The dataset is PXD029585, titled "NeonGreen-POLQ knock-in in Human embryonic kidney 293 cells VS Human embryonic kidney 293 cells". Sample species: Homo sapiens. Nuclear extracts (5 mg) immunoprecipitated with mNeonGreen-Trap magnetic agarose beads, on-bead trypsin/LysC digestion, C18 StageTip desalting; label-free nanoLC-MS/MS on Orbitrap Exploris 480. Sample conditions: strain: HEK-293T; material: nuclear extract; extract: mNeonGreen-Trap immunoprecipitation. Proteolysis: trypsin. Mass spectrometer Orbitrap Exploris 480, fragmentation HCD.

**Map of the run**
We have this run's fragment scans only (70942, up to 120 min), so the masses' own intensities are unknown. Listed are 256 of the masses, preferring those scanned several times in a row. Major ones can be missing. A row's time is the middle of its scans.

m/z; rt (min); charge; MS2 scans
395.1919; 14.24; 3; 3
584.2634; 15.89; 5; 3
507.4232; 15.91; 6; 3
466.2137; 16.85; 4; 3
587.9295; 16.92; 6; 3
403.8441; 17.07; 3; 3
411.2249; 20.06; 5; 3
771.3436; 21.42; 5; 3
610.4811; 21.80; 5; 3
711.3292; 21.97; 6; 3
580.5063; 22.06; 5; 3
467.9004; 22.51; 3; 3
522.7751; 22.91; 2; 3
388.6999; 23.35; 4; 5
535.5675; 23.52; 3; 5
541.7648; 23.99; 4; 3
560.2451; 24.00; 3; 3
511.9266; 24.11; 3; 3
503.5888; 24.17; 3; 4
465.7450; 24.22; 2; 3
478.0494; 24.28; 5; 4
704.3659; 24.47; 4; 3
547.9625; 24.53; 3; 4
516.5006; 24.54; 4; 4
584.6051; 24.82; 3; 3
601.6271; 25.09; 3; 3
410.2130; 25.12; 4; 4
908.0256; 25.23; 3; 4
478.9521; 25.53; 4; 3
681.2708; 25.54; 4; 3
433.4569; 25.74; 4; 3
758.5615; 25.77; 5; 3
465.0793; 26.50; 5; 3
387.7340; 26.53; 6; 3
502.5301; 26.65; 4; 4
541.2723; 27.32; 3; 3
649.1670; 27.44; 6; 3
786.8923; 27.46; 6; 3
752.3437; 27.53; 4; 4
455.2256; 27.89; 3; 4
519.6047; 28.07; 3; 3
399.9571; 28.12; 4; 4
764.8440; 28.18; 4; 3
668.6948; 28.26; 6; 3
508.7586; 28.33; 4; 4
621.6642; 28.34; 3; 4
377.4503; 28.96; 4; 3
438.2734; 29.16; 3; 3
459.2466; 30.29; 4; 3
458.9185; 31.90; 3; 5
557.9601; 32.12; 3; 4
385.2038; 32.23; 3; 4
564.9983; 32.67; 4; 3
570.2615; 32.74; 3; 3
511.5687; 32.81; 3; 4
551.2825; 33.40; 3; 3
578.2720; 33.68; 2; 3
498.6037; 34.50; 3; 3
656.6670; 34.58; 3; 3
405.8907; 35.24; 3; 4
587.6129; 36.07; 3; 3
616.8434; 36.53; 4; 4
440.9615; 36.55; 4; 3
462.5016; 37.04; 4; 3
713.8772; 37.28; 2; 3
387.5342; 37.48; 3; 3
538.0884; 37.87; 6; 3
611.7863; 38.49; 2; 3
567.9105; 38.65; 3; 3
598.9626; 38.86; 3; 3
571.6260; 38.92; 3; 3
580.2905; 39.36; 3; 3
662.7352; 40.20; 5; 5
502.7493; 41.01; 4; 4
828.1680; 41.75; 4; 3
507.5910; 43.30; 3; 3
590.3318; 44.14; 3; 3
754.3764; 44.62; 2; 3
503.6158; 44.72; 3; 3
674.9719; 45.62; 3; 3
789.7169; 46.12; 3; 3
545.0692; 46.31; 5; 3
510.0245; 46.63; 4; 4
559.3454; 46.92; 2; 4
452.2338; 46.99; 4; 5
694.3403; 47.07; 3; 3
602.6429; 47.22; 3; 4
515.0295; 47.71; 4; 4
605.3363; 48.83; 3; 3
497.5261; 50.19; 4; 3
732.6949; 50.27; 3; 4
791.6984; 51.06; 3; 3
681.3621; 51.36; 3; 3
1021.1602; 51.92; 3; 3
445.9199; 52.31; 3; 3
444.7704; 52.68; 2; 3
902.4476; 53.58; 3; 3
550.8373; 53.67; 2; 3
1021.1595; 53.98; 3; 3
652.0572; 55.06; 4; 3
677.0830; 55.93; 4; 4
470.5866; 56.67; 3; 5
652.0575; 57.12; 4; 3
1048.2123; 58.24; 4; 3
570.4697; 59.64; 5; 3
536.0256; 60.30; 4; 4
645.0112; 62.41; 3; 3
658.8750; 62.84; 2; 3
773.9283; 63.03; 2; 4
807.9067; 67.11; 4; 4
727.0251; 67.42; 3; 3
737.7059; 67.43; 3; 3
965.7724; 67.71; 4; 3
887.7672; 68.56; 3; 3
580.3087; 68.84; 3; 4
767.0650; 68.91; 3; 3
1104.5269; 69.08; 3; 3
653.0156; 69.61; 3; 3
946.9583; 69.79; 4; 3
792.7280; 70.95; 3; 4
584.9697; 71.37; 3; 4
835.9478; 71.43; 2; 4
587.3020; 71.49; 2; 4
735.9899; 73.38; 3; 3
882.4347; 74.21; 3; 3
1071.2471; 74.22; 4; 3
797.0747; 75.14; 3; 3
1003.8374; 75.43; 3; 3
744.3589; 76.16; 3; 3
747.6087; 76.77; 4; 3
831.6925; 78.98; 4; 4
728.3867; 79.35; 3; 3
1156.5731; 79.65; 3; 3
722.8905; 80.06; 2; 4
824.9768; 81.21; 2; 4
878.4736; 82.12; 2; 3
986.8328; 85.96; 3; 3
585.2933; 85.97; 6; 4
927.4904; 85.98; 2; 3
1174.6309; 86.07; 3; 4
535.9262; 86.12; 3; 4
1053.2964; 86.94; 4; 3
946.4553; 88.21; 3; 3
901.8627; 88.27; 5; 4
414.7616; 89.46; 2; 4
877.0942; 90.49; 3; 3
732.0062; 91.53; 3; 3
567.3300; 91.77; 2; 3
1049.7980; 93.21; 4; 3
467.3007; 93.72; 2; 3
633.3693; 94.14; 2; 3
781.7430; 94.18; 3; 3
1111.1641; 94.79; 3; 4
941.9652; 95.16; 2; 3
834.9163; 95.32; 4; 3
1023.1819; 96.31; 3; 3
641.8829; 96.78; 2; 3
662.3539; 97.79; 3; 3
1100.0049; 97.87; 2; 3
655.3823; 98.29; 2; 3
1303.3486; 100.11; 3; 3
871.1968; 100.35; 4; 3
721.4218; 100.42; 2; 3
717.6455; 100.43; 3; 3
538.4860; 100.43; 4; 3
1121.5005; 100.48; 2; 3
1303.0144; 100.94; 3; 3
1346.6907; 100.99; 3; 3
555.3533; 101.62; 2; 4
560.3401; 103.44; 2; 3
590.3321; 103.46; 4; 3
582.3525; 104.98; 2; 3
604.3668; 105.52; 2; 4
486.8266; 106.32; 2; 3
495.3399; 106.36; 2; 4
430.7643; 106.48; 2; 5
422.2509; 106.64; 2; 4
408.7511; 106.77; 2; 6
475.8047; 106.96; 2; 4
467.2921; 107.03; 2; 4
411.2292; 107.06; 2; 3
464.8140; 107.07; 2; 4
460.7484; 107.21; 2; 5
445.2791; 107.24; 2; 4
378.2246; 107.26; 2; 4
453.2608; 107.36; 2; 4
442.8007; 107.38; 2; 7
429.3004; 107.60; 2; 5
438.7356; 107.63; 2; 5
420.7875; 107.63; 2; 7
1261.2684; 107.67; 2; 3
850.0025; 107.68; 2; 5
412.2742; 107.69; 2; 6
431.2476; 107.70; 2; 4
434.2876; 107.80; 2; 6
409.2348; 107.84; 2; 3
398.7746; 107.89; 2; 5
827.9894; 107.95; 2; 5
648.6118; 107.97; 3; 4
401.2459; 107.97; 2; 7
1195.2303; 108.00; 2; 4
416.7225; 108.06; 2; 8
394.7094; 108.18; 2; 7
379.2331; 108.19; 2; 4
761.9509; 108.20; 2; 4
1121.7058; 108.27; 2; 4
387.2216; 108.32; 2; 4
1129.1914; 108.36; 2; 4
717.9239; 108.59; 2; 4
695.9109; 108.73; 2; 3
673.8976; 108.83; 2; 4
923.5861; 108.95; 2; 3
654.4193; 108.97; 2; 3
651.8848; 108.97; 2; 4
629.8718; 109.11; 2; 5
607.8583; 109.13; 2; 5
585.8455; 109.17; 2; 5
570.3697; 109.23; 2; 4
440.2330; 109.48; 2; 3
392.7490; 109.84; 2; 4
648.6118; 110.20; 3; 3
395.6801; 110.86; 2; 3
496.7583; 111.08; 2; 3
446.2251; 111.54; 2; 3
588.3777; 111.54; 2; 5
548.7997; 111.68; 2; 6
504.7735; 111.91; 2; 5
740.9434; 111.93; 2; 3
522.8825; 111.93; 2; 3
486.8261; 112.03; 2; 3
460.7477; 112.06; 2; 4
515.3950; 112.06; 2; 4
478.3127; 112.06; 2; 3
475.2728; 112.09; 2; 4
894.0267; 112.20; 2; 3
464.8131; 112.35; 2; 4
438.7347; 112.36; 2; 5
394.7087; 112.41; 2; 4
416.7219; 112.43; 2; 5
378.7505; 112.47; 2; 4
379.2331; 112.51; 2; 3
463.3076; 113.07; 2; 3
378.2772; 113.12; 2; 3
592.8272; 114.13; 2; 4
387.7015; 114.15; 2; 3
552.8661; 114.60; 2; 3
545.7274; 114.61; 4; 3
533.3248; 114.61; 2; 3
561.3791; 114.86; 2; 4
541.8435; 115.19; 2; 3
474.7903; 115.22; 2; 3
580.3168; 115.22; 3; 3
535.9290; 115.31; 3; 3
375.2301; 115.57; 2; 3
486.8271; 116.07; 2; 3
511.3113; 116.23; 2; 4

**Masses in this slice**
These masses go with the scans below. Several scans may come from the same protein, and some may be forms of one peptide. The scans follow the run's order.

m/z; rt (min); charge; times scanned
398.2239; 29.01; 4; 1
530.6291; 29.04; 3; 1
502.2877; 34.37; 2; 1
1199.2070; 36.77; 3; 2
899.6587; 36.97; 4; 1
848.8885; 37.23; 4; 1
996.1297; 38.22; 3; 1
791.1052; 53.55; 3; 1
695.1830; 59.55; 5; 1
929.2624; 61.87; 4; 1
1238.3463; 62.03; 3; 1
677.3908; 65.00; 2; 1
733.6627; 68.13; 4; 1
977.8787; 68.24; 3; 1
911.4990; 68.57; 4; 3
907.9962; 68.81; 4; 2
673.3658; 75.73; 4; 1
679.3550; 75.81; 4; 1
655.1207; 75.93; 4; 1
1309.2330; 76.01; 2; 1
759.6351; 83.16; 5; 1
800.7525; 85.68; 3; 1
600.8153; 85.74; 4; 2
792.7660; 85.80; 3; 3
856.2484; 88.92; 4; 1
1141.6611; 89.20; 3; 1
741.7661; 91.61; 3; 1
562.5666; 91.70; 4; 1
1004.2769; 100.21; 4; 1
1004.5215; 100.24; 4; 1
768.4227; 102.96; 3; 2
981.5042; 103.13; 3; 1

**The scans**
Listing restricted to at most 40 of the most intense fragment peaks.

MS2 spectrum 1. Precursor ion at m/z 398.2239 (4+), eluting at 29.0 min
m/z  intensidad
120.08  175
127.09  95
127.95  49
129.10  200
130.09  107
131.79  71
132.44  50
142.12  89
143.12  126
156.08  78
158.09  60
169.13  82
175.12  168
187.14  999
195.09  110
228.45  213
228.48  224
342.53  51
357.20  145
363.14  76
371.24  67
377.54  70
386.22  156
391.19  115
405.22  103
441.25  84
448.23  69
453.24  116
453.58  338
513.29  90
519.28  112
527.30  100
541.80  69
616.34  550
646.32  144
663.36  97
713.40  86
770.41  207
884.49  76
First choice: TIQGHGLLGPPKSER, probability 99%
Assignments: 158.09 = y(1)-NH3, 175.12 = y(1), 187.14 = a(2), 195.09 = int. GH, 357.20 = y(6)²⁺, 391.19 = y(3), 519.28 = y(4), 527.30 = y(10)²⁺, 616.34 = y(5), 713.40 = y(6), 770.41 = y(7)

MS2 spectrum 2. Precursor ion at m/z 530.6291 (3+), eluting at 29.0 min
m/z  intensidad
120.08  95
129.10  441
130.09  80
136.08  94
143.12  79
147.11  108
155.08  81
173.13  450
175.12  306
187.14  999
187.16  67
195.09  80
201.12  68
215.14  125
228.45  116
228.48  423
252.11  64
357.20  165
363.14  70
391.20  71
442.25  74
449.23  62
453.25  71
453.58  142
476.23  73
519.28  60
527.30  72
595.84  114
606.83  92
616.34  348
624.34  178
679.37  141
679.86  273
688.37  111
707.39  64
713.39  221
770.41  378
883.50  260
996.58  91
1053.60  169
The same neutral mass as scan 1, at another charge and at about the same time. Recurring here: that scan's y(1), y(3), y(4), y(5), y(6), y(6)²⁺, y(7) and y(10)²⁺.
First choice: TIQGHGLLGPPKSER, probability 99%
Assignments: 155.08 = int. GP, 175.12 = y(1), 187.14 = a(2), 195.09 = int. GH, 215.14 = b(2), 252.11 = int. GHG, 357.20 = y(6)²⁺, 391.20 = y(3), 442.25 = y(8)²⁺, 519.28 = y(4), 527.30 = y(10)²⁺, 595.84 = y(11)²⁺, 616.34 = y(5), 624.34 = y(12)²⁺, 679.37 = y(13)-H2O²⁺, 679.86 = y(13)-NH3²⁺, 688.37 = y(13)²⁺, 707.39 = b(7), 713.39 = y(6), 770.41 = y(7), 883.50 = y(8), 996.58 = y(9), 1053.60 = y(10)

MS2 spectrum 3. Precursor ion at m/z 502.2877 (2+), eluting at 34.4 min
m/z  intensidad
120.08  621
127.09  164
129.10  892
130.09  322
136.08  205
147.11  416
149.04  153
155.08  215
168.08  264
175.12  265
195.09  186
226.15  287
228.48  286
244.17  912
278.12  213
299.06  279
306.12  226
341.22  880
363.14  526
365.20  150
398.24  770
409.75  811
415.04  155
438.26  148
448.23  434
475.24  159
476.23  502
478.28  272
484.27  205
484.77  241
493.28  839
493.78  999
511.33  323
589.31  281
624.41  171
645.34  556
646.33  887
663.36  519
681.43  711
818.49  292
First choice: QGHGLLGPPK, probability 99%
Assignments: 127.09 = int. GP-CO, 129.10 = y(1)-H2O, 130.09 = y(1)-NH3, 147.11 = y(1), 155.08 = int. GP, 168.08 = b(2)-H2O, 195.09 = int. GH, 226.15 = y(2)-H2O, 244.17 = y(2), 306.12 = b(3)-NH3, 341.22 = y(3), 363.14 = b(4)-NH3, 365.20 = int. GHGL, 398.24 = y(4), 409.75 = y(8)²⁺, 438.26 = y(9)²⁺, 475.24 = b(5)-H2O, 476.23 = b(5)-NH3, 493.28 = prec-H2O²⁺, 493.78 = prec-NH3²⁺, 511.33 = y(5), 589.31 = b(6)-NH3, 624.41 = y(6), 645.34 = b(7)-H2O, 646.33 = b(7)-NH3, 663.36 = b(7), 681.43 = y(7), 818.49 = y(8)

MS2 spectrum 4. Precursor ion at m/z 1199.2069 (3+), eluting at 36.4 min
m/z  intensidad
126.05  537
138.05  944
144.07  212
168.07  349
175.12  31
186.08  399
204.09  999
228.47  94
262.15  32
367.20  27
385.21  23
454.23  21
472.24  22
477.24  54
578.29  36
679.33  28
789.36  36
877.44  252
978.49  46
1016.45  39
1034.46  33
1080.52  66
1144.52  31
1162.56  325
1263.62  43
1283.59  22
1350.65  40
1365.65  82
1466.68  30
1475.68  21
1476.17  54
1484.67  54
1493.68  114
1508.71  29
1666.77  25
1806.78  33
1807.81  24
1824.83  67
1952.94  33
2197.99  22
First choice: TPSVSTSESSAGAGTGTGTSTPSTPTTTSQSR with O-linked sugar of composition HexNAc3 (+609.238 Da) (unlocalised), probability 90%
Assignments: 138.05 = HexNAc fragment oxonium, 144.07 = HexNAc fragment oxonium, 168.07 = HexNAc-2H2O oxonium, 175.12 = y(1), 186.08 = HexNAc-H2O oxonium, 204.09 = HexNAc oxonium, 262.15 = y(2), 367.20 = b(4)-H2O, 385.21 = b(4), 454.23 = b(5)-H2O, 472.24 = b(5), 477.24 = y(4), 578.29 = y(5), 679.33 = y(6), 789.36 = b(8), 877.44 = y(8), 978.49 = y(9), 1016.45 = b(11)-H2O, 1034.46 = b(11), 1144.52 = b(13)-H2O, 1162.56 = y(11), 1263.62 = y(12), 1350.65 = y(13), 1493.68 = Y0²⁺, 1508.71 = y(15), 1666.77 = y(17), 1806.78 = b(21)-H2O, 1807.81 = y(19)-NH3, 1824.83 = b(21), 1952.94 = y(21), 2197.99 = y(24)

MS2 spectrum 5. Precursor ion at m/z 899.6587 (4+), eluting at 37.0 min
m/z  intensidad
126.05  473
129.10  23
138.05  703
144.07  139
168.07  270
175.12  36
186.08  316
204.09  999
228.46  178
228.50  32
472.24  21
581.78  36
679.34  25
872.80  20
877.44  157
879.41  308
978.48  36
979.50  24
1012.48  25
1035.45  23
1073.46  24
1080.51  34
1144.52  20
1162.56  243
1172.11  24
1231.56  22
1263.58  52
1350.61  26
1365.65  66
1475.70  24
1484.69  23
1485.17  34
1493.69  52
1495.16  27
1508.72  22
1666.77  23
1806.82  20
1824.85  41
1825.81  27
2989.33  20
First choice: unassigned

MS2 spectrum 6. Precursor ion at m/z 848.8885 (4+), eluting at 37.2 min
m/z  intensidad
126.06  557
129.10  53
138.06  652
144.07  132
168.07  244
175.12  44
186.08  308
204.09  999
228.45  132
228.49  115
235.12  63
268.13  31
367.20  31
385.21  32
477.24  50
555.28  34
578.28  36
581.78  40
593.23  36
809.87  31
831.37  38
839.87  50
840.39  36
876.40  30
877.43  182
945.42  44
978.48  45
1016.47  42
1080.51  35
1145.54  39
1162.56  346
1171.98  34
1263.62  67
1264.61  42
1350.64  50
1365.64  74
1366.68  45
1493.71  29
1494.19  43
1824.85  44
First choice: none found

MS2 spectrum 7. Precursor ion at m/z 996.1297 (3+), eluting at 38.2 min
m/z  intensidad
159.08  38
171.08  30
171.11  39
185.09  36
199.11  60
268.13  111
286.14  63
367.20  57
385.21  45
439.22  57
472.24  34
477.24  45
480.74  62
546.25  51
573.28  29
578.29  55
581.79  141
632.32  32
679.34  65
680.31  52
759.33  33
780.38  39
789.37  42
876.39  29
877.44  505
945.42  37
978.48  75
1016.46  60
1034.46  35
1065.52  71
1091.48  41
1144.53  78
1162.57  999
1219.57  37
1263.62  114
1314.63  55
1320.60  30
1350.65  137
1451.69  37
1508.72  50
First choice: TPSVSTSESSAGAGTGTGTSTPSTPTTTSQSR, probability 99%
Assignments: 159.08 = int. SA, 171.11 = a(2), 185.09 = int. PS, 199.11 = b(2), 268.13 = b(3)-H2O, 286.14 = b(3), 367.20 = b(4)-H2O, 385.21 = b(4), 439.22 = y(8)²⁺, 472.24 = b(5), 477.24 = y(4), 480.74 = y(9)-H2O²⁺, 573.28 = b(6), 578.29 = y(5), 581.79 = y(11)²⁺, 632.32 = y(12)²⁺, 679.34 = y(6), 780.38 = y(7), 789.37 = b(8), 876.39 = b(9), 877.44 = y(8), 945.42 = b(10)-H2O, 978.48 = y(9), 1016.46 = b(11)-H2O, 1034.46 = b(11), 1065.52 = y(10), 1091.48 = b(12), 1162.57 = y(11), 1263.62 = y(12), 1320.60 = b(15), 1350.65 = y(13), 1451.69 = y(14), 1508.72 = y(15)

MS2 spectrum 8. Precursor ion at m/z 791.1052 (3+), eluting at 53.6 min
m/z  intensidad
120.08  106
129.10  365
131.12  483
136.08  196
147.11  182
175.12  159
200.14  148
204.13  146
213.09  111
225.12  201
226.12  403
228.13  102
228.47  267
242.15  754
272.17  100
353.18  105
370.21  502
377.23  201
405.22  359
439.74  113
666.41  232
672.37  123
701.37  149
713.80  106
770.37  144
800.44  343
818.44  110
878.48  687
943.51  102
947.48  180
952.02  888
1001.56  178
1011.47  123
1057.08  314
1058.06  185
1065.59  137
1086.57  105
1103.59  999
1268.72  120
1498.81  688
First choice: LQQVPGLHPQAVPQPDVALHAR, probability 90%
Assignments: 175.12 = y(1), 200.14 = int. QV-CO, 213.09 = int. PD, 225.12 = b(2)-NH3, 226.12 = int. PQ, 228.13 = int. QV, 242.15 = b(2), 353.18 = b(3)-NH3, 370.21 = b(3), 405.22 = int. PGLH, 439.74 = y(8)²⁺, 666.41 = y(6), 818.44 = y(15)²⁺, 878.48 = y(8), 943.51 = y(18)-NH3²⁺, 952.02 = y(18)²⁺, 1001.56 = y(19)²⁺, 1057.08 = y(20)-NH3²⁺, 1065.59 = y(20)²⁺, 1086.57 = y(10)-NH3, 1103.59 = y(10), 1268.72 = b(12), 1498.81 = y(14)

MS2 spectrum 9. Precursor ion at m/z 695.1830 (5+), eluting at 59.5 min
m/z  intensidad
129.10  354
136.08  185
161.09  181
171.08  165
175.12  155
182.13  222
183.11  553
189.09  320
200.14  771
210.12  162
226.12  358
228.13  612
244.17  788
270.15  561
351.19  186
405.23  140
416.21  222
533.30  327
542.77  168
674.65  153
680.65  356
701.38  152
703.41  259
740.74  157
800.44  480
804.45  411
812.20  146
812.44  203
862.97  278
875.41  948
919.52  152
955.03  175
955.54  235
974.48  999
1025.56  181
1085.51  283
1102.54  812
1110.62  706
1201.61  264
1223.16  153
First choice: QVPGLHPQAVPQPDVALHARPATSTVTGLGLSTR, probability 90%
Assignments: 175.12 = y(1), 200.14 = a(2), 210.12 = b(2)-H2O, 228.13 = b(2), 270.15 = int. PAT, 405.23 = int. PGLH, 533.30 = y(5), 703.41 = y(7), 740.74 = y(22)³⁺, 804.45 = y(8), 862.97 = y(17)²⁺, 919.52 = y(18)²⁺, 955.03 = y(19)²⁺, 1110.62 = y(22)²⁺, 1223.16 = y(24)²⁺

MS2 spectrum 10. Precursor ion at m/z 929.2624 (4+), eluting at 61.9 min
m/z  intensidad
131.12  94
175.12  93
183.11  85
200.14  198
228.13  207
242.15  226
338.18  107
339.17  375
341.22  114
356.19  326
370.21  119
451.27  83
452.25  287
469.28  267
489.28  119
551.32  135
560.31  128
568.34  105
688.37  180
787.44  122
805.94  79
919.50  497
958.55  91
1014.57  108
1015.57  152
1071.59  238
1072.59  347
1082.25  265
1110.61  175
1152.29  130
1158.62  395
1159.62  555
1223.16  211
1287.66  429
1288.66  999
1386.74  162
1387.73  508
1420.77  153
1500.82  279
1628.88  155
First choice: LQQVPGLHPQAVPQPDVALHARPATSTVTGLGLSTR with an M+1 precursor, probability 60%
Assignments: 175.12 = y(1), 228.13 = int. GLG, 242.15 = b(2), 341.22 = int. GLGL, 356.19 = int. QQV, 370.21 = b(3), 451.27 = b(4)-H2O, 452.25 = b(4)-NH3, 469.28 = b(4), 1082.25 = y(32)³⁺, 1110.61 = y(22)²⁺, 1223.16 = y(24)²⁺, 1420.77 = y(28)²⁺

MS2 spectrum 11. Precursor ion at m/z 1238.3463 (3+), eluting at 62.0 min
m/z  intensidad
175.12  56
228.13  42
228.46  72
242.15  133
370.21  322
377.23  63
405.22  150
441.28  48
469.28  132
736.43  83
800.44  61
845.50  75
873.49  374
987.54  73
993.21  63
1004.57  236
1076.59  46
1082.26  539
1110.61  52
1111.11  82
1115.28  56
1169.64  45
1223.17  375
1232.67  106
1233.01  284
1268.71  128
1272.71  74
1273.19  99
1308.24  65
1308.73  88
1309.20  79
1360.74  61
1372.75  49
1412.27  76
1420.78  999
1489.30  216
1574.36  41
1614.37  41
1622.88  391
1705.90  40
Relative to scan 9, the neutral mass is about 241.14 Da heavier. Shared peaks include that scan's y(1), y(22)²⁺ and y(24)²⁺. Moved by the same mass: that scan's b(2) to 469.28 (b(4) here).
First choice: LQQVPGLHPQAVPQPDVALHARPATSTVTGLGLSTR, probability 90%
Assignments: 175.12 = y(1), 228.13 = int. QV, 242.15 = b(2), 370.21 = b(3), 405.22 = int. PGLH, 441.28 = a(4), 469.28 = b(4), 736.43 = b(7), 845.50 = a(8), 873.49 = b(8), 987.54 = y(10)-NH3, 1004.57 = y(10), 1110.61 = y(22)²⁺, 1111.11 = y(22)²⁺ 13C, 1115.28 = y(33)³⁺, 1169.64 = b(11), 1223.17 = y(24)²⁺, 1232.67 = prec-NH3³⁺, 1233.01 = prec-NH3³⁺ 13C, 1268.71 = b(12), 1272.71 = y(25)²⁺, 1360.74 = y(14), 1412.27 = y(28)-NH3²⁺, 1420.78 = y(28)²⁺, 1489.30 = y(29)²⁺, 1574.36 = y(31)²⁺, 1614.37 = y(32)-NH3²⁺, 1622.88 = y(32)²⁺, 1705.90 = b(16)

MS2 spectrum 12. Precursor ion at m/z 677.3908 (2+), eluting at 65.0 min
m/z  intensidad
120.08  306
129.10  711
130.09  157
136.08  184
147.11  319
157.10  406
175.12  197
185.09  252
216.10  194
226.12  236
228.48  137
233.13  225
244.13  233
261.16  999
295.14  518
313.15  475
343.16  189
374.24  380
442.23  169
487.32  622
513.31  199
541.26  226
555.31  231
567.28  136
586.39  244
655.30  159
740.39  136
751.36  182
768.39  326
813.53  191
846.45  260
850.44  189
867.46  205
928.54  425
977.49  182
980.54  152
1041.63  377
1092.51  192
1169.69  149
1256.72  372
First choice: PSQLDNLVLINK, probability 99%
Assignments: 129.10 = y(1)-H2O, 130.09 = y(1)-NH3, 147.11 = y(1), 157.10 = a(2), 185.09 = b(2), 216.10 = int. SQ, 244.13 = y(2)-NH3, 261.16 = y(2), 295.14 = b(3)-H2O, 313.15 = b(3), 343.16 = int. LDN, 374.24 = y(3), 442.23 = int. DNLV, 487.32 = y(4), 541.26 = b(5), 586.39 = y(5), 655.30 = b(6), 740.39 = a(7), 751.36 = b(7)-NH3, 768.39 = b(7), 813.53 = y(7), 850.44 = b(8)-NH3, 867.46 = b(8), 928.54 = y(8), 980.54 = b(9), 1041.63 = y(9), 1169.69 = y(10), 1256.72 = y(11)

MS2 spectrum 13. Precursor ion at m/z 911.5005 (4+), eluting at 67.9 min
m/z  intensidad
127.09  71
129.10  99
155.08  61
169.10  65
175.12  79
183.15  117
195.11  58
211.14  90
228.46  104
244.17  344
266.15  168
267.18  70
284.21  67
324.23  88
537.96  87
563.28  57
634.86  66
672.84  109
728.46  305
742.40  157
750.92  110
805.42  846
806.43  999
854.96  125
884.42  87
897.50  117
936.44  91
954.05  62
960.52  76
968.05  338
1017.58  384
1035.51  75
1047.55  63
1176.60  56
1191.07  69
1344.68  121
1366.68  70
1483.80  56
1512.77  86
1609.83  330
First choice: IR(+14.02)PPHLPPTSASSQQPLLVPPAPAESSQAVMSLPK, probability 40%
Assignments: 129.10 = y(1)-H2O, 169.10 = int. PA, 183.15 = int. LP-CO, 195.11 = int. PP, 211.14 = int. LP, 244.17 = y(2), 266.15 = int. PPA, 267.18 = b(2)-NH3, 284.21 = b(2), 324.23 = int. PLL, 537.96 = b(15)³⁺, 563.28 = int. PPAPAE, 634.86 = b(12)²⁺, 672.84 = y(13)²⁺, 728.46 = b(6), 742.40 = b(14)²⁺, 805.42 = y(16)²⁺, 806.43 = b(15)²⁺, 854.96 = b(16)²⁺, 960.52 = y(9), 968.05 = b(18)²⁺, 1017.58 = b(19)²⁺, 1047.55 = y(10), 1176.60 = y(11), 1344.68 = y(13), 1483.80 = b(14), 1512.77 = y(15), 1609.83 = y(16)

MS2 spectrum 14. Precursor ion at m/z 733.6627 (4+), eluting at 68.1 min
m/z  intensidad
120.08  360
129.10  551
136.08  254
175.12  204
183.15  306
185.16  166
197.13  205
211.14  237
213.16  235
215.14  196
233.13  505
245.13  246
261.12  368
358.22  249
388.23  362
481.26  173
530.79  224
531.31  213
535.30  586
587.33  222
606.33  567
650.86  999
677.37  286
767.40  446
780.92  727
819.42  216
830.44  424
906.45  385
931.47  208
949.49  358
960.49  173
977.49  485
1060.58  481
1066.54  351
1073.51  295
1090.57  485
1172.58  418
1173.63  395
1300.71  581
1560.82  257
First choice: IKAENPGGPPVLVVPYPILASGETAKEGK, probability 90%
Assignments: 129.10 = y(1)-H2O, 136.08 = imm. Y, 183.15 = int. PI-CO, 185.16 = int. VL-CO, 197.13 = int. PV, 211.14 = int. PI, 213.16 = int. VL, 233.13 = int. PY-CO, 261.12 = int. PY, 481.26 = b(10)²⁺, 530.79 = b(11)²⁺, 587.33 = b(12)²⁺, 650.86 = y(13)²⁺, 767.40 = b(8), 780.92 = y(15)²⁺, 819.42 = y(8), 830.44 = y(16)²⁺, 906.45 = y(9), 977.49 = y(10), 1060.58 = b(11), 1090.57 = y(11), 1300.71 = y(13), 1560.82 = y(15)

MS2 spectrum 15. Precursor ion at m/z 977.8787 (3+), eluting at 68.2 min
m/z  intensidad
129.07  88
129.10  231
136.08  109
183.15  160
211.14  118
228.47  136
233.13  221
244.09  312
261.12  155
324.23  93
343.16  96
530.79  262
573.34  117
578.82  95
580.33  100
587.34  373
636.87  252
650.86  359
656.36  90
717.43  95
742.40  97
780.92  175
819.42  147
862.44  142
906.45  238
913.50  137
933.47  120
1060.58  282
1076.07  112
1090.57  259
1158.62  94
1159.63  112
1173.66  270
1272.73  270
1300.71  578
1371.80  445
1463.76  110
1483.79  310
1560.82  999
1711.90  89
Same neutral mass as scan 14, in a different charge state and at about the same time. Shared peaks include scan 14's b(12)²⁺, y(8), y(9), y(11), y(13), y(13)²⁺, y(15) and y(15)²⁺.
First choice: IKAENPGGPPVLVVPYPILASGETAKEGK, probability 90%
Assignments: 129.10 = y(1)-H2O, 136.08 = imm. Y, 183.15 = int. PI-CO, 211.14 = int. PI, 233.13 = int. PY-CO, 244.09 = int. EN, 261.12 = int. PY, 324.23 = int. PIL, 530.79 = b(11)²⁺, 578.82 = b(12)-NH3²⁺, 587.34 = b(12)²⁺, 636.87 = b(13)²⁺, 650.86 = y(13)²⁺, 780.92 = y(15)²⁺, 819.42 = y(8), 906.45 = y(9), 1060.58 = b(11), 1090.57 = y(11), 1173.66 = b(12), 1272.73 = b(13), 1300.71 = y(13), 1371.80 = b(14), 1560.82 = y(15)

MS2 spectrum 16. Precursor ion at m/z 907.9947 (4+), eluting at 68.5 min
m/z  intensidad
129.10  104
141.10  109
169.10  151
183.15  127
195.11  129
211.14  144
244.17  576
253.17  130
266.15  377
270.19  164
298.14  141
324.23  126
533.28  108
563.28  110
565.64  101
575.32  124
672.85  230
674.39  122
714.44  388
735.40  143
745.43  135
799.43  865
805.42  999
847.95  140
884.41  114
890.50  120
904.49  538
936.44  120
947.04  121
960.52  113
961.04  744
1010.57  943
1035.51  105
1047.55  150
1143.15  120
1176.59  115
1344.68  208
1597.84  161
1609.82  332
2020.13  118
First choice: IRPPHLPPTSASSQQPLLVPPAPAESSQAVMSLPK, probability 90%
Assignments: 129.10 = y(1)-H2O, 141.10 = int. PA-CO, 169.10 = int. PA, 183.15 = int. LP-CO, 195.11 = int. PP, 211.14 = int. LP, 244.17 = y(2), 253.17 = b(2)-NH3, 266.15 = int. PPA, 270.19 = b(2), 298.14 = int. PAE, 324.23 = int. PLL, 533.28 = b(15)³⁺, 563.28 = int. PPAPAE, 565.64 = b(16)³⁺, 575.32 = y(5), 672.85 = y(13)²⁺, 674.39 = y(6), 714.44 = b(6), 735.40 = b(14)²⁺, 745.43 = y(7), 799.43 = b(15)²⁺, 805.42 = y(16)²⁺, 847.95 = b(16)²⁺, 904.49 = b(17)²⁺, 960.52 = y(9), 961.04 = b(18)²⁺, 1010.57 = b(19)²⁺, 1047.55 = y(10), 1143.15 = b(22)²⁺, 1176.59 = y(11), 1344.68 = y(13), 1597.84 = b(15), 1609.82 = y(16), 2020.13 = b(19)

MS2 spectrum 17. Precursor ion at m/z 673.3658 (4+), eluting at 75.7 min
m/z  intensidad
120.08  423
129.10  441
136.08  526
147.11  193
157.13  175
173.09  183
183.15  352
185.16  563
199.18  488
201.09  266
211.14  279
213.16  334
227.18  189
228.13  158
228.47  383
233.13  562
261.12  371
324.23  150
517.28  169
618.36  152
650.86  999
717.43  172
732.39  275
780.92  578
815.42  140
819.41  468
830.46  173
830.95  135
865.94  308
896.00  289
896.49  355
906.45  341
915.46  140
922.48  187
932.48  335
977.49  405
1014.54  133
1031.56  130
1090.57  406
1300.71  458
Against scan 15, this peptide measures about 241.18 Da lighter. The peaks in common include that scan's y(9), y(11), y(13), y(13)²⁺ and y(15)²⁺. Moved by the same mass: that scan's b(11) to 819.41 (b(9) here), b(12) to 932.48 (b(10) here), b(13) to 1031.56 (b(11) here).
First choice: AENPGGPPVLVVPYPILASGETAKEGK, probability 90%
Assignments: 129.10 = y(1)-H2O, 136.08 = imm. Y, 147.11 = y(1), 173.09 = a(2), 183.15 = int. PI-CO, 185.16 = int. VL-CO, 199.18 = int. IL-CO, 201.09 = b(2), 211.14 = int. PI, 213.16 = int. VL, 227.18 = int. IL, 233.13 = int. PY-CO, 261.12 = int. PY, 324.23 = int. PIL, 650.86 = y(13)²⁺, 732.39 = y(14)²⁺, 780.92 = y(15)²⁺, 819.41 = b(9), 830.46 = y(16)²⁺, 906.45 = y(9), 915.46 = b(10)-NH3, 932.48 = b(10), 977.49 = y(10), 1014.54 = b(11)-NH3, 1031.56 = b(11), 1090.57 = y(11), 1300.71 = y(13)

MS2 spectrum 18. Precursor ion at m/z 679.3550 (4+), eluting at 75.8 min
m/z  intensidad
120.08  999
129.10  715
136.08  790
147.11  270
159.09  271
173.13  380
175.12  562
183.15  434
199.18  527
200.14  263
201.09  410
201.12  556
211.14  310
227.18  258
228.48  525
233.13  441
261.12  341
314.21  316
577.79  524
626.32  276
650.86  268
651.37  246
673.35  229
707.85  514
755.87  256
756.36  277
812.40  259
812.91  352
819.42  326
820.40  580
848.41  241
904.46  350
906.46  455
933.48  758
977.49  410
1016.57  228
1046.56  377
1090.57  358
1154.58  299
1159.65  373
First choice: not identified

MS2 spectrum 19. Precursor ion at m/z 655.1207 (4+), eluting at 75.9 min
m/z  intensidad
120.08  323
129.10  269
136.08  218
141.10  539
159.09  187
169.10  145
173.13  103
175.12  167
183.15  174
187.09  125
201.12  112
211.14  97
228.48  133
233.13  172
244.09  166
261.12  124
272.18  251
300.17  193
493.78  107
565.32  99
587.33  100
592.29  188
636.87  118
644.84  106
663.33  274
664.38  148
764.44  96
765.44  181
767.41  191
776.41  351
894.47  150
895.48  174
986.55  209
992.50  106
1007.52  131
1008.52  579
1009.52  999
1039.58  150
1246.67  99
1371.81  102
Against scan 15, this peptide measures about 314.16 Da lighter. Recurring here: that scan's b(12)²⁺, b(13)²⁺ and b(14). Shifted by that mass, divided by the ion's charge: that scan's y(9) to 592.29 (y(6) here), y(11) to 776.41 (y(8) here), y(13) to 986.55 (y(10) here), y(13)²⁺ to 493.78 (y(10)²⁺ here), y(15) to 1246.67 (y(12) here).
First choice: IKAENPGGPPVLVVPYPILASGETAK, probability 90%
Assignments: 129.10 = y(1)-H2O, 136.08 = imm. Y, 201.12 = y(2)-NH3, 493.78 = y(10)²⁺, 587.33 = b(12)²⁺, 592.29 = y(6), 636.87 = b(13)²⁺, 663.33 = y(7), 767.41 = b(8), 776.41 = y(8), 986.55 = y(10), 1246.67 = y(12), 1371.81 = b(14)

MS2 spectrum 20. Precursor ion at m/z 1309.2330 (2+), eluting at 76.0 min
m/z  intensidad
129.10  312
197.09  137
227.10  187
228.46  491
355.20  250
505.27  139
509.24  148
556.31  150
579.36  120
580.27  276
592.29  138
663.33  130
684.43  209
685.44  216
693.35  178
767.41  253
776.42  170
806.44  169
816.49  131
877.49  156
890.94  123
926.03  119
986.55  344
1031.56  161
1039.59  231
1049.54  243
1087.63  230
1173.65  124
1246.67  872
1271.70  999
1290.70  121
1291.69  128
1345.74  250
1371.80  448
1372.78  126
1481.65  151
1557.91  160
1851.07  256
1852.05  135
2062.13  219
Same neutral mass as scan 19, in a different charge state and at about the same time. Recurring here: scan 19's b(8), b(14), y(6), y(7), y(8), y(10) and y(12).
First choice: IKAENPGGPPVLVVPYPILASGETAK, probability 90%
Assignments: 129.10 = y(1)-H2O, 505.27 = y(5), 556.31 = b(5), 592.29 = y(6), 663.33 = y(7), 693.35 = b(7)-NH3, 767.41 = b(8), 776.42 = y(8), 926.03 = y(18)²⁺, 986.55 = y(10), 1246.67 = y(12), 1345.74 = y(13), 1371.80 = b(14), 1557.91 = y(15), 1851.07 = y(18)

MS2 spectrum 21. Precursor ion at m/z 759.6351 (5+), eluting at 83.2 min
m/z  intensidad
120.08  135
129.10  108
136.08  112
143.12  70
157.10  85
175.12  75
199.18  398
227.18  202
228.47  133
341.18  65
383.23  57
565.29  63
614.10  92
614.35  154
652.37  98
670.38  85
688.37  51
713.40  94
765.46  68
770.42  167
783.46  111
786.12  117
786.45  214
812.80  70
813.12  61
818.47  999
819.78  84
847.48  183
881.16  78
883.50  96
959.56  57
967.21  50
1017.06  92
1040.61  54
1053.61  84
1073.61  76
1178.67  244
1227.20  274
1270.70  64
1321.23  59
Against scan 1, this peptide measures about 2204.27 Da heavier. The peaks in common include that scan's y(1), y(6) and y(7).
First choice: LIASSPTLISGITSPPLLDSIKTIQGHGLLGPPKSER, probability 90%
Assignments: 175.12 = y(1), 199.18 = a(2), 227.18 = b(2), 652.37 = b(7)-H2O, 670.38 = b(7), 688.37 = y(13)²⁺, 713.40 = y(6), 765.46 = b(8)-H2O, 770.42 = y(7), 783.46 = b(8), 786.12 = y(22)³⁺, 786.45 = y(22)³⁺ 13C, 818.47 = y(23)³⁺, 847.48 = y(24)³⁺, 881.16 = y(25)³⁺, 883.50 = y(8), 959.56 = y(18)²⁺, 1017.06 = y(19)²⁺, 1040.61 = b(11), 1053.61 = y(10), 1073.61 = y(20)²⁺, 1178.67 = y(22)²⁺, 1227.20 = y(23)²⁺, 1270.70 = y(24)²⁺, 1321.23 = y(25)²⁺

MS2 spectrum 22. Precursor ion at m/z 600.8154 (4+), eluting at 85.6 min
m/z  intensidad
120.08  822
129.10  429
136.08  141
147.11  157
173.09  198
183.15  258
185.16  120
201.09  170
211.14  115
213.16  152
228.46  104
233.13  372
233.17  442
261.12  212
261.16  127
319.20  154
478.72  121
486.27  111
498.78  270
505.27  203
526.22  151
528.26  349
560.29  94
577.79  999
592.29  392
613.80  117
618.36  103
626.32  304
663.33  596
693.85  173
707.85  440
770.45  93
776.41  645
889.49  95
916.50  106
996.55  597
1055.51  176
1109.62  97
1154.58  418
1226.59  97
First choice: none found

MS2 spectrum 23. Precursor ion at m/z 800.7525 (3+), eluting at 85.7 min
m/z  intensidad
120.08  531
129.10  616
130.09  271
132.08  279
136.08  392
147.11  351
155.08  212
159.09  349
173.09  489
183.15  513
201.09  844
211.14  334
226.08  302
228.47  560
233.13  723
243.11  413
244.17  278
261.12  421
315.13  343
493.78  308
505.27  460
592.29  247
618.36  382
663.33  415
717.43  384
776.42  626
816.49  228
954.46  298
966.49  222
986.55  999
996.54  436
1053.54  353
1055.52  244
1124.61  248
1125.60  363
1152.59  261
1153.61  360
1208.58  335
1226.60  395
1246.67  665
First choice: none found

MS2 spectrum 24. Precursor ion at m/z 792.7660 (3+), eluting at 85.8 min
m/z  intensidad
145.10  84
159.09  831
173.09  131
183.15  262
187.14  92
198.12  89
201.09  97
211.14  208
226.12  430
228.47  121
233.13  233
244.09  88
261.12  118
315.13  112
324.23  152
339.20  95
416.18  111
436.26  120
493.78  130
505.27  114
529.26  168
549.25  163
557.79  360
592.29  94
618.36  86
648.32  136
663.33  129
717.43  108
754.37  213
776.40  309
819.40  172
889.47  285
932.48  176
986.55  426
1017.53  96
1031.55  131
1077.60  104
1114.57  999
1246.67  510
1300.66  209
Relative to scan 20, the neutral mass is about 241.18 Da lighter. The peaks in common include that scan's y(6), y(7), y(10) and y(12). Shifted by that mass: scan 20's b(5) to 315.13 (b(3) here).
First choice: AENPGGPPVLVVPYPILASGETAK, probability 90%
Assignments: 173.09 = a(2), 201.09 = b(2), 315.13 = b(3), 324.23 = int. PIL, 493.78 = y(10)²⁺, 592.29 = y(6), 663.33 = y(7), 819.40 = b(9), 932.48 = b(10), 986.55 = y(10), 1031.55 = b(11), 1246.67 = y(12)

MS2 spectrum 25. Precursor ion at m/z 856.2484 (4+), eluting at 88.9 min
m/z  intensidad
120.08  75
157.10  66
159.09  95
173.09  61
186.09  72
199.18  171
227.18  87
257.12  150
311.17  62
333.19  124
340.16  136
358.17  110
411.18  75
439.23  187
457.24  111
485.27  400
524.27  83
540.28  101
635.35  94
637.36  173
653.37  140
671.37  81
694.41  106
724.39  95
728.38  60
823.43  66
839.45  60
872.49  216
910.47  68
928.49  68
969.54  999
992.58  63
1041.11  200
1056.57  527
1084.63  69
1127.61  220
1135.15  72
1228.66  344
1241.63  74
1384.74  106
Compared with scan 21, the neutral mass is about 372.17 Da lighter. Recurring here: scan 21's b(2). Shifted by that mass, divided by the ion's charge: scan 21's y(22)²⁺ to 992.58 (y(19)²⁺ here), y(23)²⁺ to 1041.11 (y(20)²⁺ here), y(23)³⁺ to 694.41 (y(20)³⁺ here), y(24)²⁺ to 1084.63 (y(21)²⁺ here), y(25)²⁺ to 1135.15 (y(22)²⁺ here).
First choice: LIASSPTLISGITSPPLLDSIKTIQGHGLLGPPK, probability 60%
Assignments: 199.18 = a(2), 227.18 = b(2), 694.41 = y(20)³⁺, 992.58 = y(19)²⁺, 1041.11 = y(20)²⁺, 1084.63 = y(21)²⁺, 1135.15 = y(22)²⁺
Probable co-eluting peptide: AGQTVTIWAANAGVTASPPTDLIWK, 3+, precursor 856.79. Ions: 257.12 = b(3), 333.19 = y(2), 358.17 = b(4), 457.24 = b(5), 671.37 = b(7), 872.49 = y(7), 928.49 = b(9), 969.54 = y(8), 1056.57 = y(9), 1127.61 = y(10), 1228.66 = y(11), 1241.63 = b(13), 1384.74 = y(13)

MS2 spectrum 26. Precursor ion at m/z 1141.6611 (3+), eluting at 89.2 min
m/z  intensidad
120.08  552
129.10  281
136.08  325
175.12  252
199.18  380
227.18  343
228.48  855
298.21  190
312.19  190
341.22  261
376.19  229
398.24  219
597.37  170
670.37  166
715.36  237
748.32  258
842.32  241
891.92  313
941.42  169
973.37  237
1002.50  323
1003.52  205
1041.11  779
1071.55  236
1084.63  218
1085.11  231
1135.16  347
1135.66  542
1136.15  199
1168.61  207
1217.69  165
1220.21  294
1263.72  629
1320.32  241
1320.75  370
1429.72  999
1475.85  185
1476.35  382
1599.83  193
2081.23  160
First choice: LIASSPTLISGITSPPLLDSIKTIQGHGLLGPPK with an M+1 precursor, probability 90%
Assignments: 129.10 = y(1)-H2O, 199.18 = a(2), 227.18 = b(2), 298.21 = b(3), 312.19 = int. PTL, 341.22 = y(3), 398.24 = y(4), 670.37 = b(7), 1041.11 = y(20)²⁺, 1084.63 = y(21)²⁺, 1135.16 = y(22)²⁺, 1135.66 = prec-NH3³⁺, 1217.69 = y(12), 1220.21 = y(24)²⁺, 1263.72 = y(25)²⁺, 1475.85 = y(29)²⁺, 1476.35 = y(29)²⁺ 13C, 2081.23 = y(20)

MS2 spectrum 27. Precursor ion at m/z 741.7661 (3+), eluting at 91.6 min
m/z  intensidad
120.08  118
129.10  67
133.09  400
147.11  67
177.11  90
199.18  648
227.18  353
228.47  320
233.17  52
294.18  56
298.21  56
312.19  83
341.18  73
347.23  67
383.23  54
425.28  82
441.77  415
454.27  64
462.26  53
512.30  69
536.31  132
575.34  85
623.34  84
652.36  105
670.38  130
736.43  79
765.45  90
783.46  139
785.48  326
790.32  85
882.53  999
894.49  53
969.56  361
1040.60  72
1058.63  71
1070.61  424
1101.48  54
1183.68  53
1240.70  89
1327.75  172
Against scan 21, the neutral mass is about 1570.86 Da lighter. The peaks in common include that scan's b(2), b(7), b(8) and b(11). Moved by the same mass, divided by the ion's charge: that scan's y(23)²⁺ to 441.77 (y(8)²⁺ here).
First choice: LIASSPTLISGITSPPLLDSIK, probability 99%
Assignments: 129.10 = y(1)-H2O, 147.11 = y(1), 199.18 = a(2), 227.18 = b(2), 294.18 = int. PTL-H2O, 298.21 = b(3), 312.19 = int. PTL, 347.23 = y(3), 425.28 = int. PTLI, 441.77 = y(8)²⁺, 454.27 = b(5)-H2O, 462.26 = y(4), 512.30 = int. PTLIS, 536.31 = int. PPLLD, 575.34 = y(5), 623.34 = int. PPLLDS, 652.36 = b(7)-H2O, 670.38 = b(7), 765.45 = b(8)-H2O, 783.46 = b(8), 785.48 = y(7), 882.53 = y(8), 969.56 = y(9), 1040.60 = b(11), 1070.61 = y(10), 1183.68 = y(11), 1327.75 = y(13)

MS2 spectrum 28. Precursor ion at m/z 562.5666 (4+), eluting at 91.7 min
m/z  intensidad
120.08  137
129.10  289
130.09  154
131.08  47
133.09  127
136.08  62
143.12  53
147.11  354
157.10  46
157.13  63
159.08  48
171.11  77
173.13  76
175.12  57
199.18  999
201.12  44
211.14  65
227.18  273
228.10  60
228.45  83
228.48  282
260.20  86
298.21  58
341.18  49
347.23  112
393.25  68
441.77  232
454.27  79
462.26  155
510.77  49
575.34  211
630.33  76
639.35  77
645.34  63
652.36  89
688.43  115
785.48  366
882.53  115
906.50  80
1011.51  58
First choice: no confident match

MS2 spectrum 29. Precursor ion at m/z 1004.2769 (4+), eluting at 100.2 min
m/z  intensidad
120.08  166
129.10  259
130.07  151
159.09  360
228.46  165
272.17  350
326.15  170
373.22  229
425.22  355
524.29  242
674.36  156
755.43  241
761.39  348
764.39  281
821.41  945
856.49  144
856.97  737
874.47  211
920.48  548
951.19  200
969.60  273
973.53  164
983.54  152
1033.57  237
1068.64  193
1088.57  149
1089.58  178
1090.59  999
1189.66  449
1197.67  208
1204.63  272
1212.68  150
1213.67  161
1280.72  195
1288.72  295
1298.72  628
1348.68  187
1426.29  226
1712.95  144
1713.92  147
First choice: FNNPYFWPPPPTMPSQLDNLVLINKIKEQLMAEK with an M+1 precursor, probability 40%
Assignments: 120.08 = imm. F, 129.10 = y(1)-H2O, 159.09 = imm. W, 1089.58 = y(9), 1090.59 = y(9) 13C, 1212.68 = y(21)²⁺

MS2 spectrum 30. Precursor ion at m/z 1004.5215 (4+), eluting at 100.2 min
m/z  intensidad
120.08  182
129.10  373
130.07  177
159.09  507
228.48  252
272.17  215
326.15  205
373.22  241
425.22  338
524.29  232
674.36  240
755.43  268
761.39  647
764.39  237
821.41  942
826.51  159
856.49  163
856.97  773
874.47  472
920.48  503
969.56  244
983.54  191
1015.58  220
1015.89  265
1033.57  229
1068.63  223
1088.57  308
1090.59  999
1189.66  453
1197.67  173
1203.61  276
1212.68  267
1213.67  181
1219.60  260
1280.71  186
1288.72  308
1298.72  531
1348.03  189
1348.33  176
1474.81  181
First choice: FN(+0.98)NPYFWPPPPTMPSQLDNLVLINKIKEQLMAEK with an M+1 precursor, probability 25%; or FNN(+0.98)PYFWPPPPTMPSQLDNLVLINKIKEQLMAEK with an M+1 precursor, probability 10%
Assignments (top candidate): 120.08 = imm. F, 129.10 = y(1)-H2O, 159.09 = imm. W, 1212.68 = y(21)²⁺

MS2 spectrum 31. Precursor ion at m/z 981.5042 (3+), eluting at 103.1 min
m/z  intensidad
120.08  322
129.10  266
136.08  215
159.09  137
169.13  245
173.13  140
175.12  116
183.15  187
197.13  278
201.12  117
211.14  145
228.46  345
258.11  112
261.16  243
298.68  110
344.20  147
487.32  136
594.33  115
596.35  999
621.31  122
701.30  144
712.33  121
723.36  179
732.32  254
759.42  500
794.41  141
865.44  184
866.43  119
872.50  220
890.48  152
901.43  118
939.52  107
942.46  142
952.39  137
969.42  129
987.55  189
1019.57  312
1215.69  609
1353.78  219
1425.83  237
First choice: FNNPYFWPPPPTMPSQLDNLVLINK, probability 60%
Assignments: 120.08 = imm. F, 129.10 = y(1)-H2O, 136.08 = imm. Y, 159.09 = imm. W, 261.16 = y(2), 487.32 = y(4), 621.31 = int. PPPPTM, 890.48 = y(16)²⁺, 952.39 = b(7)-NH3, 969.42 = b(7), 987.55 = y(18)²⁺, 1353.78 = y(12)
Probable co-eluting peptide: TVPVSSNDTPPSALQEAAPLTSSMDPLPVFLYPPVQR, 4+, precursor 981.25. Ions: 175.12 = y(1), 201.12 = b(2), 596.35 = y(5), 759.42 = y(6), 872.50 = y(7), 901.43 = b(9), 1019.57 = y(8), 1215.69 = y(10), 1425.83 = y(12)

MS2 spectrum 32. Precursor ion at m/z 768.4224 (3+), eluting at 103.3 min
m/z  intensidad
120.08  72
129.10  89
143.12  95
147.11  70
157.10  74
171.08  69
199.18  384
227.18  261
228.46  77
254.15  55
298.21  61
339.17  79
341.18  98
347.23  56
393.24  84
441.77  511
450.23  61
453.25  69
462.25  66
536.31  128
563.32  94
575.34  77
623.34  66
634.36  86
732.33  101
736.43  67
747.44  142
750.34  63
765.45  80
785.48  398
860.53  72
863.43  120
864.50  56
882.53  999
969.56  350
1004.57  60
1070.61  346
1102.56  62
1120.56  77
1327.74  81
Compared with scan 27, the neutral mass is about 79.97 Da heavier. The peaks in common include that scan's y(4), y(5), y(7), y(8), y(8)²⁺, y(9), y(10) and y(13). Moved by the same mass: scan 27's b(7) to 750.34, b(8) to 863.43, b(11) to 1120.56.
First choice: LIASS(+79.97)PTLISGITSPPLLDSIK, probability 80%; or LIAS(+79.97)SPTLISGITSPPLLDSIK, probability 15%
Assignments (top candidate): 129.10 = y(1)-H2O, 147.11 = y(1), 199.18 = a(2), 227.18 = b(2), 298.21 = b(3), 347.23 = y(3), 393.24 = y(7)²⁺, 441.77 = y(8)²⁺, 462.25 = y(4), 536.31 = int. PPLLD, 575.34 = y(5), 623.34 = int. PPLLDS, 732.33 = b(7)-H2O, 750.34 = b(7), 765.45 = b(8)-H3PO4, 785.48 = y(7), 863.43 = b(8), 882.53 = y(8), 969.56 = y(9), 1070.61 = y(10), 1102.56 = b(11)-H2O, 1120.56 = b(11), 1327.74 = y(13)

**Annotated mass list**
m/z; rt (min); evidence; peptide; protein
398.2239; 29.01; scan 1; TIQGHGLLGPPKSER; ZNF362
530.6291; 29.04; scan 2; TIQGHGLLGPPKSER; ZNF362
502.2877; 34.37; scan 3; QGHGLLGPPK; ZNF362
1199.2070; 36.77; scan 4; TPSVSTSESSAGAGTGTGTSTPSTPTTTSQSR with O-linked sugar of composition HexNAc3 (+609.238 Da); the site is not settled; ZNF362
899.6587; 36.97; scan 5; unlabelled; -
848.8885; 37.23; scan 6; unlabelled; -
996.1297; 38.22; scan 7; TPSVSTSESSAGAGTGTGTSTPSTPTTTSQSR; ZNF362
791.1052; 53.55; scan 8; LQQVPGLHPQAVPQPDVALHAR; ZNF362
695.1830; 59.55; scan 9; QVPGLHPQAVPQPDVALHARPATSTVTGLGLSTR; ZNF362
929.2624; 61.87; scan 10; LQQVPGLHPQAVPQPDVALHARPATSTVTGLGLSTR with an M+1 precursor (uncertain); ZNF362, if the peptide is right
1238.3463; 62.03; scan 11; LQQVPGLHPQAVPQPDVALHARPATSTVTGLGLSTR; ZNF362
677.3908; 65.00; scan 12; PSQLDNLVLINK; ZNF362
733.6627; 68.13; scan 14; IKAENPGGPPVLVVPYPILASGETAKEGK; ZNF362
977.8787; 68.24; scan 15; IKAENPGGPPVLVVPYPILASGETAKEGK; ZNF362
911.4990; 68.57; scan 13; IR(+14.02)PPHLPPTSASSQQPLLVPPAPAESSQAVMSLPK (only a guess); ZNF362, if the peptide is right
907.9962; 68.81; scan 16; IRPPHLPPTSASSQQPLLVPPAPAESSQAVMSLPK; ZNF362
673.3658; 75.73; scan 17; AENPGGPPVLVVPYPILASGETAKEGK; ZNF362
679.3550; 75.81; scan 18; unlabelled; -
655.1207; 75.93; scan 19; IKAENPGGPPVLVVPYPILASGETAK; ZNF362
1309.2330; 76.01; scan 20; IKAENPGGPPVLVVPYPILASGETAK; ZNF362
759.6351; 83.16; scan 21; LIASSPTLISGITSPPLLDSIKTIQGHGLLGPPKSER; ZNF362
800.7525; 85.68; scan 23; unlabelled; -
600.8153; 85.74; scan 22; unlabelled; -
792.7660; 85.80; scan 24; AENPGGPPVLVVPYPILASGETAK; ZNF362
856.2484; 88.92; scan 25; LIASSPTLISGITSPPLLDSIKTIQGHGLLGPPK (uncertain); ZNF362, if the peptide is right
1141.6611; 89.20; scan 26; LIASSPTLISGITSPPLLDSIKTIQGHGLLGPPK with an M+1 precursor; ZNF362
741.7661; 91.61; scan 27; LIASSPTLISGITSPPLLDSIK; ZNF362
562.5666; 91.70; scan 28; unlabelled; -
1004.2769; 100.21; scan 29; FNNPYFWPPPPTMPSQLDNLVLINKIKEQLMAEK with an M+1 precursor (only a guess); ZNF362, if the peptide is right
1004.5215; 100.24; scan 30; FN(+0.98)NPYFWPPPPTMPSQLDNLVLINKIKEQLMAEK with an M+1 precursor (only a guess); ZNF362, if the peptide is right
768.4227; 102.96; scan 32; LIASS(+79.97)PTLISGITSPPLLDSIK (site uncertain); ZNF362
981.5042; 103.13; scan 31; FNNPYFWPPPPTMPSQLDNLVLINK (uncertain); ZNF362, if the peptide is right

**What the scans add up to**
- Scans 1, 2, 3, 4, 7, 8, 9, 11, 12, 14, 15, 16, 17, 19, 20, 21, 24, 26, 27 and 32: 15 peptides of Zinc finger protein 362 (ZNF362, Q5T0B9). These scans cover residues 32-43, 53-192 and 197-225 of its 420 residues. Scans 10, 13, 25, 29, 30 and 31 may belong here too.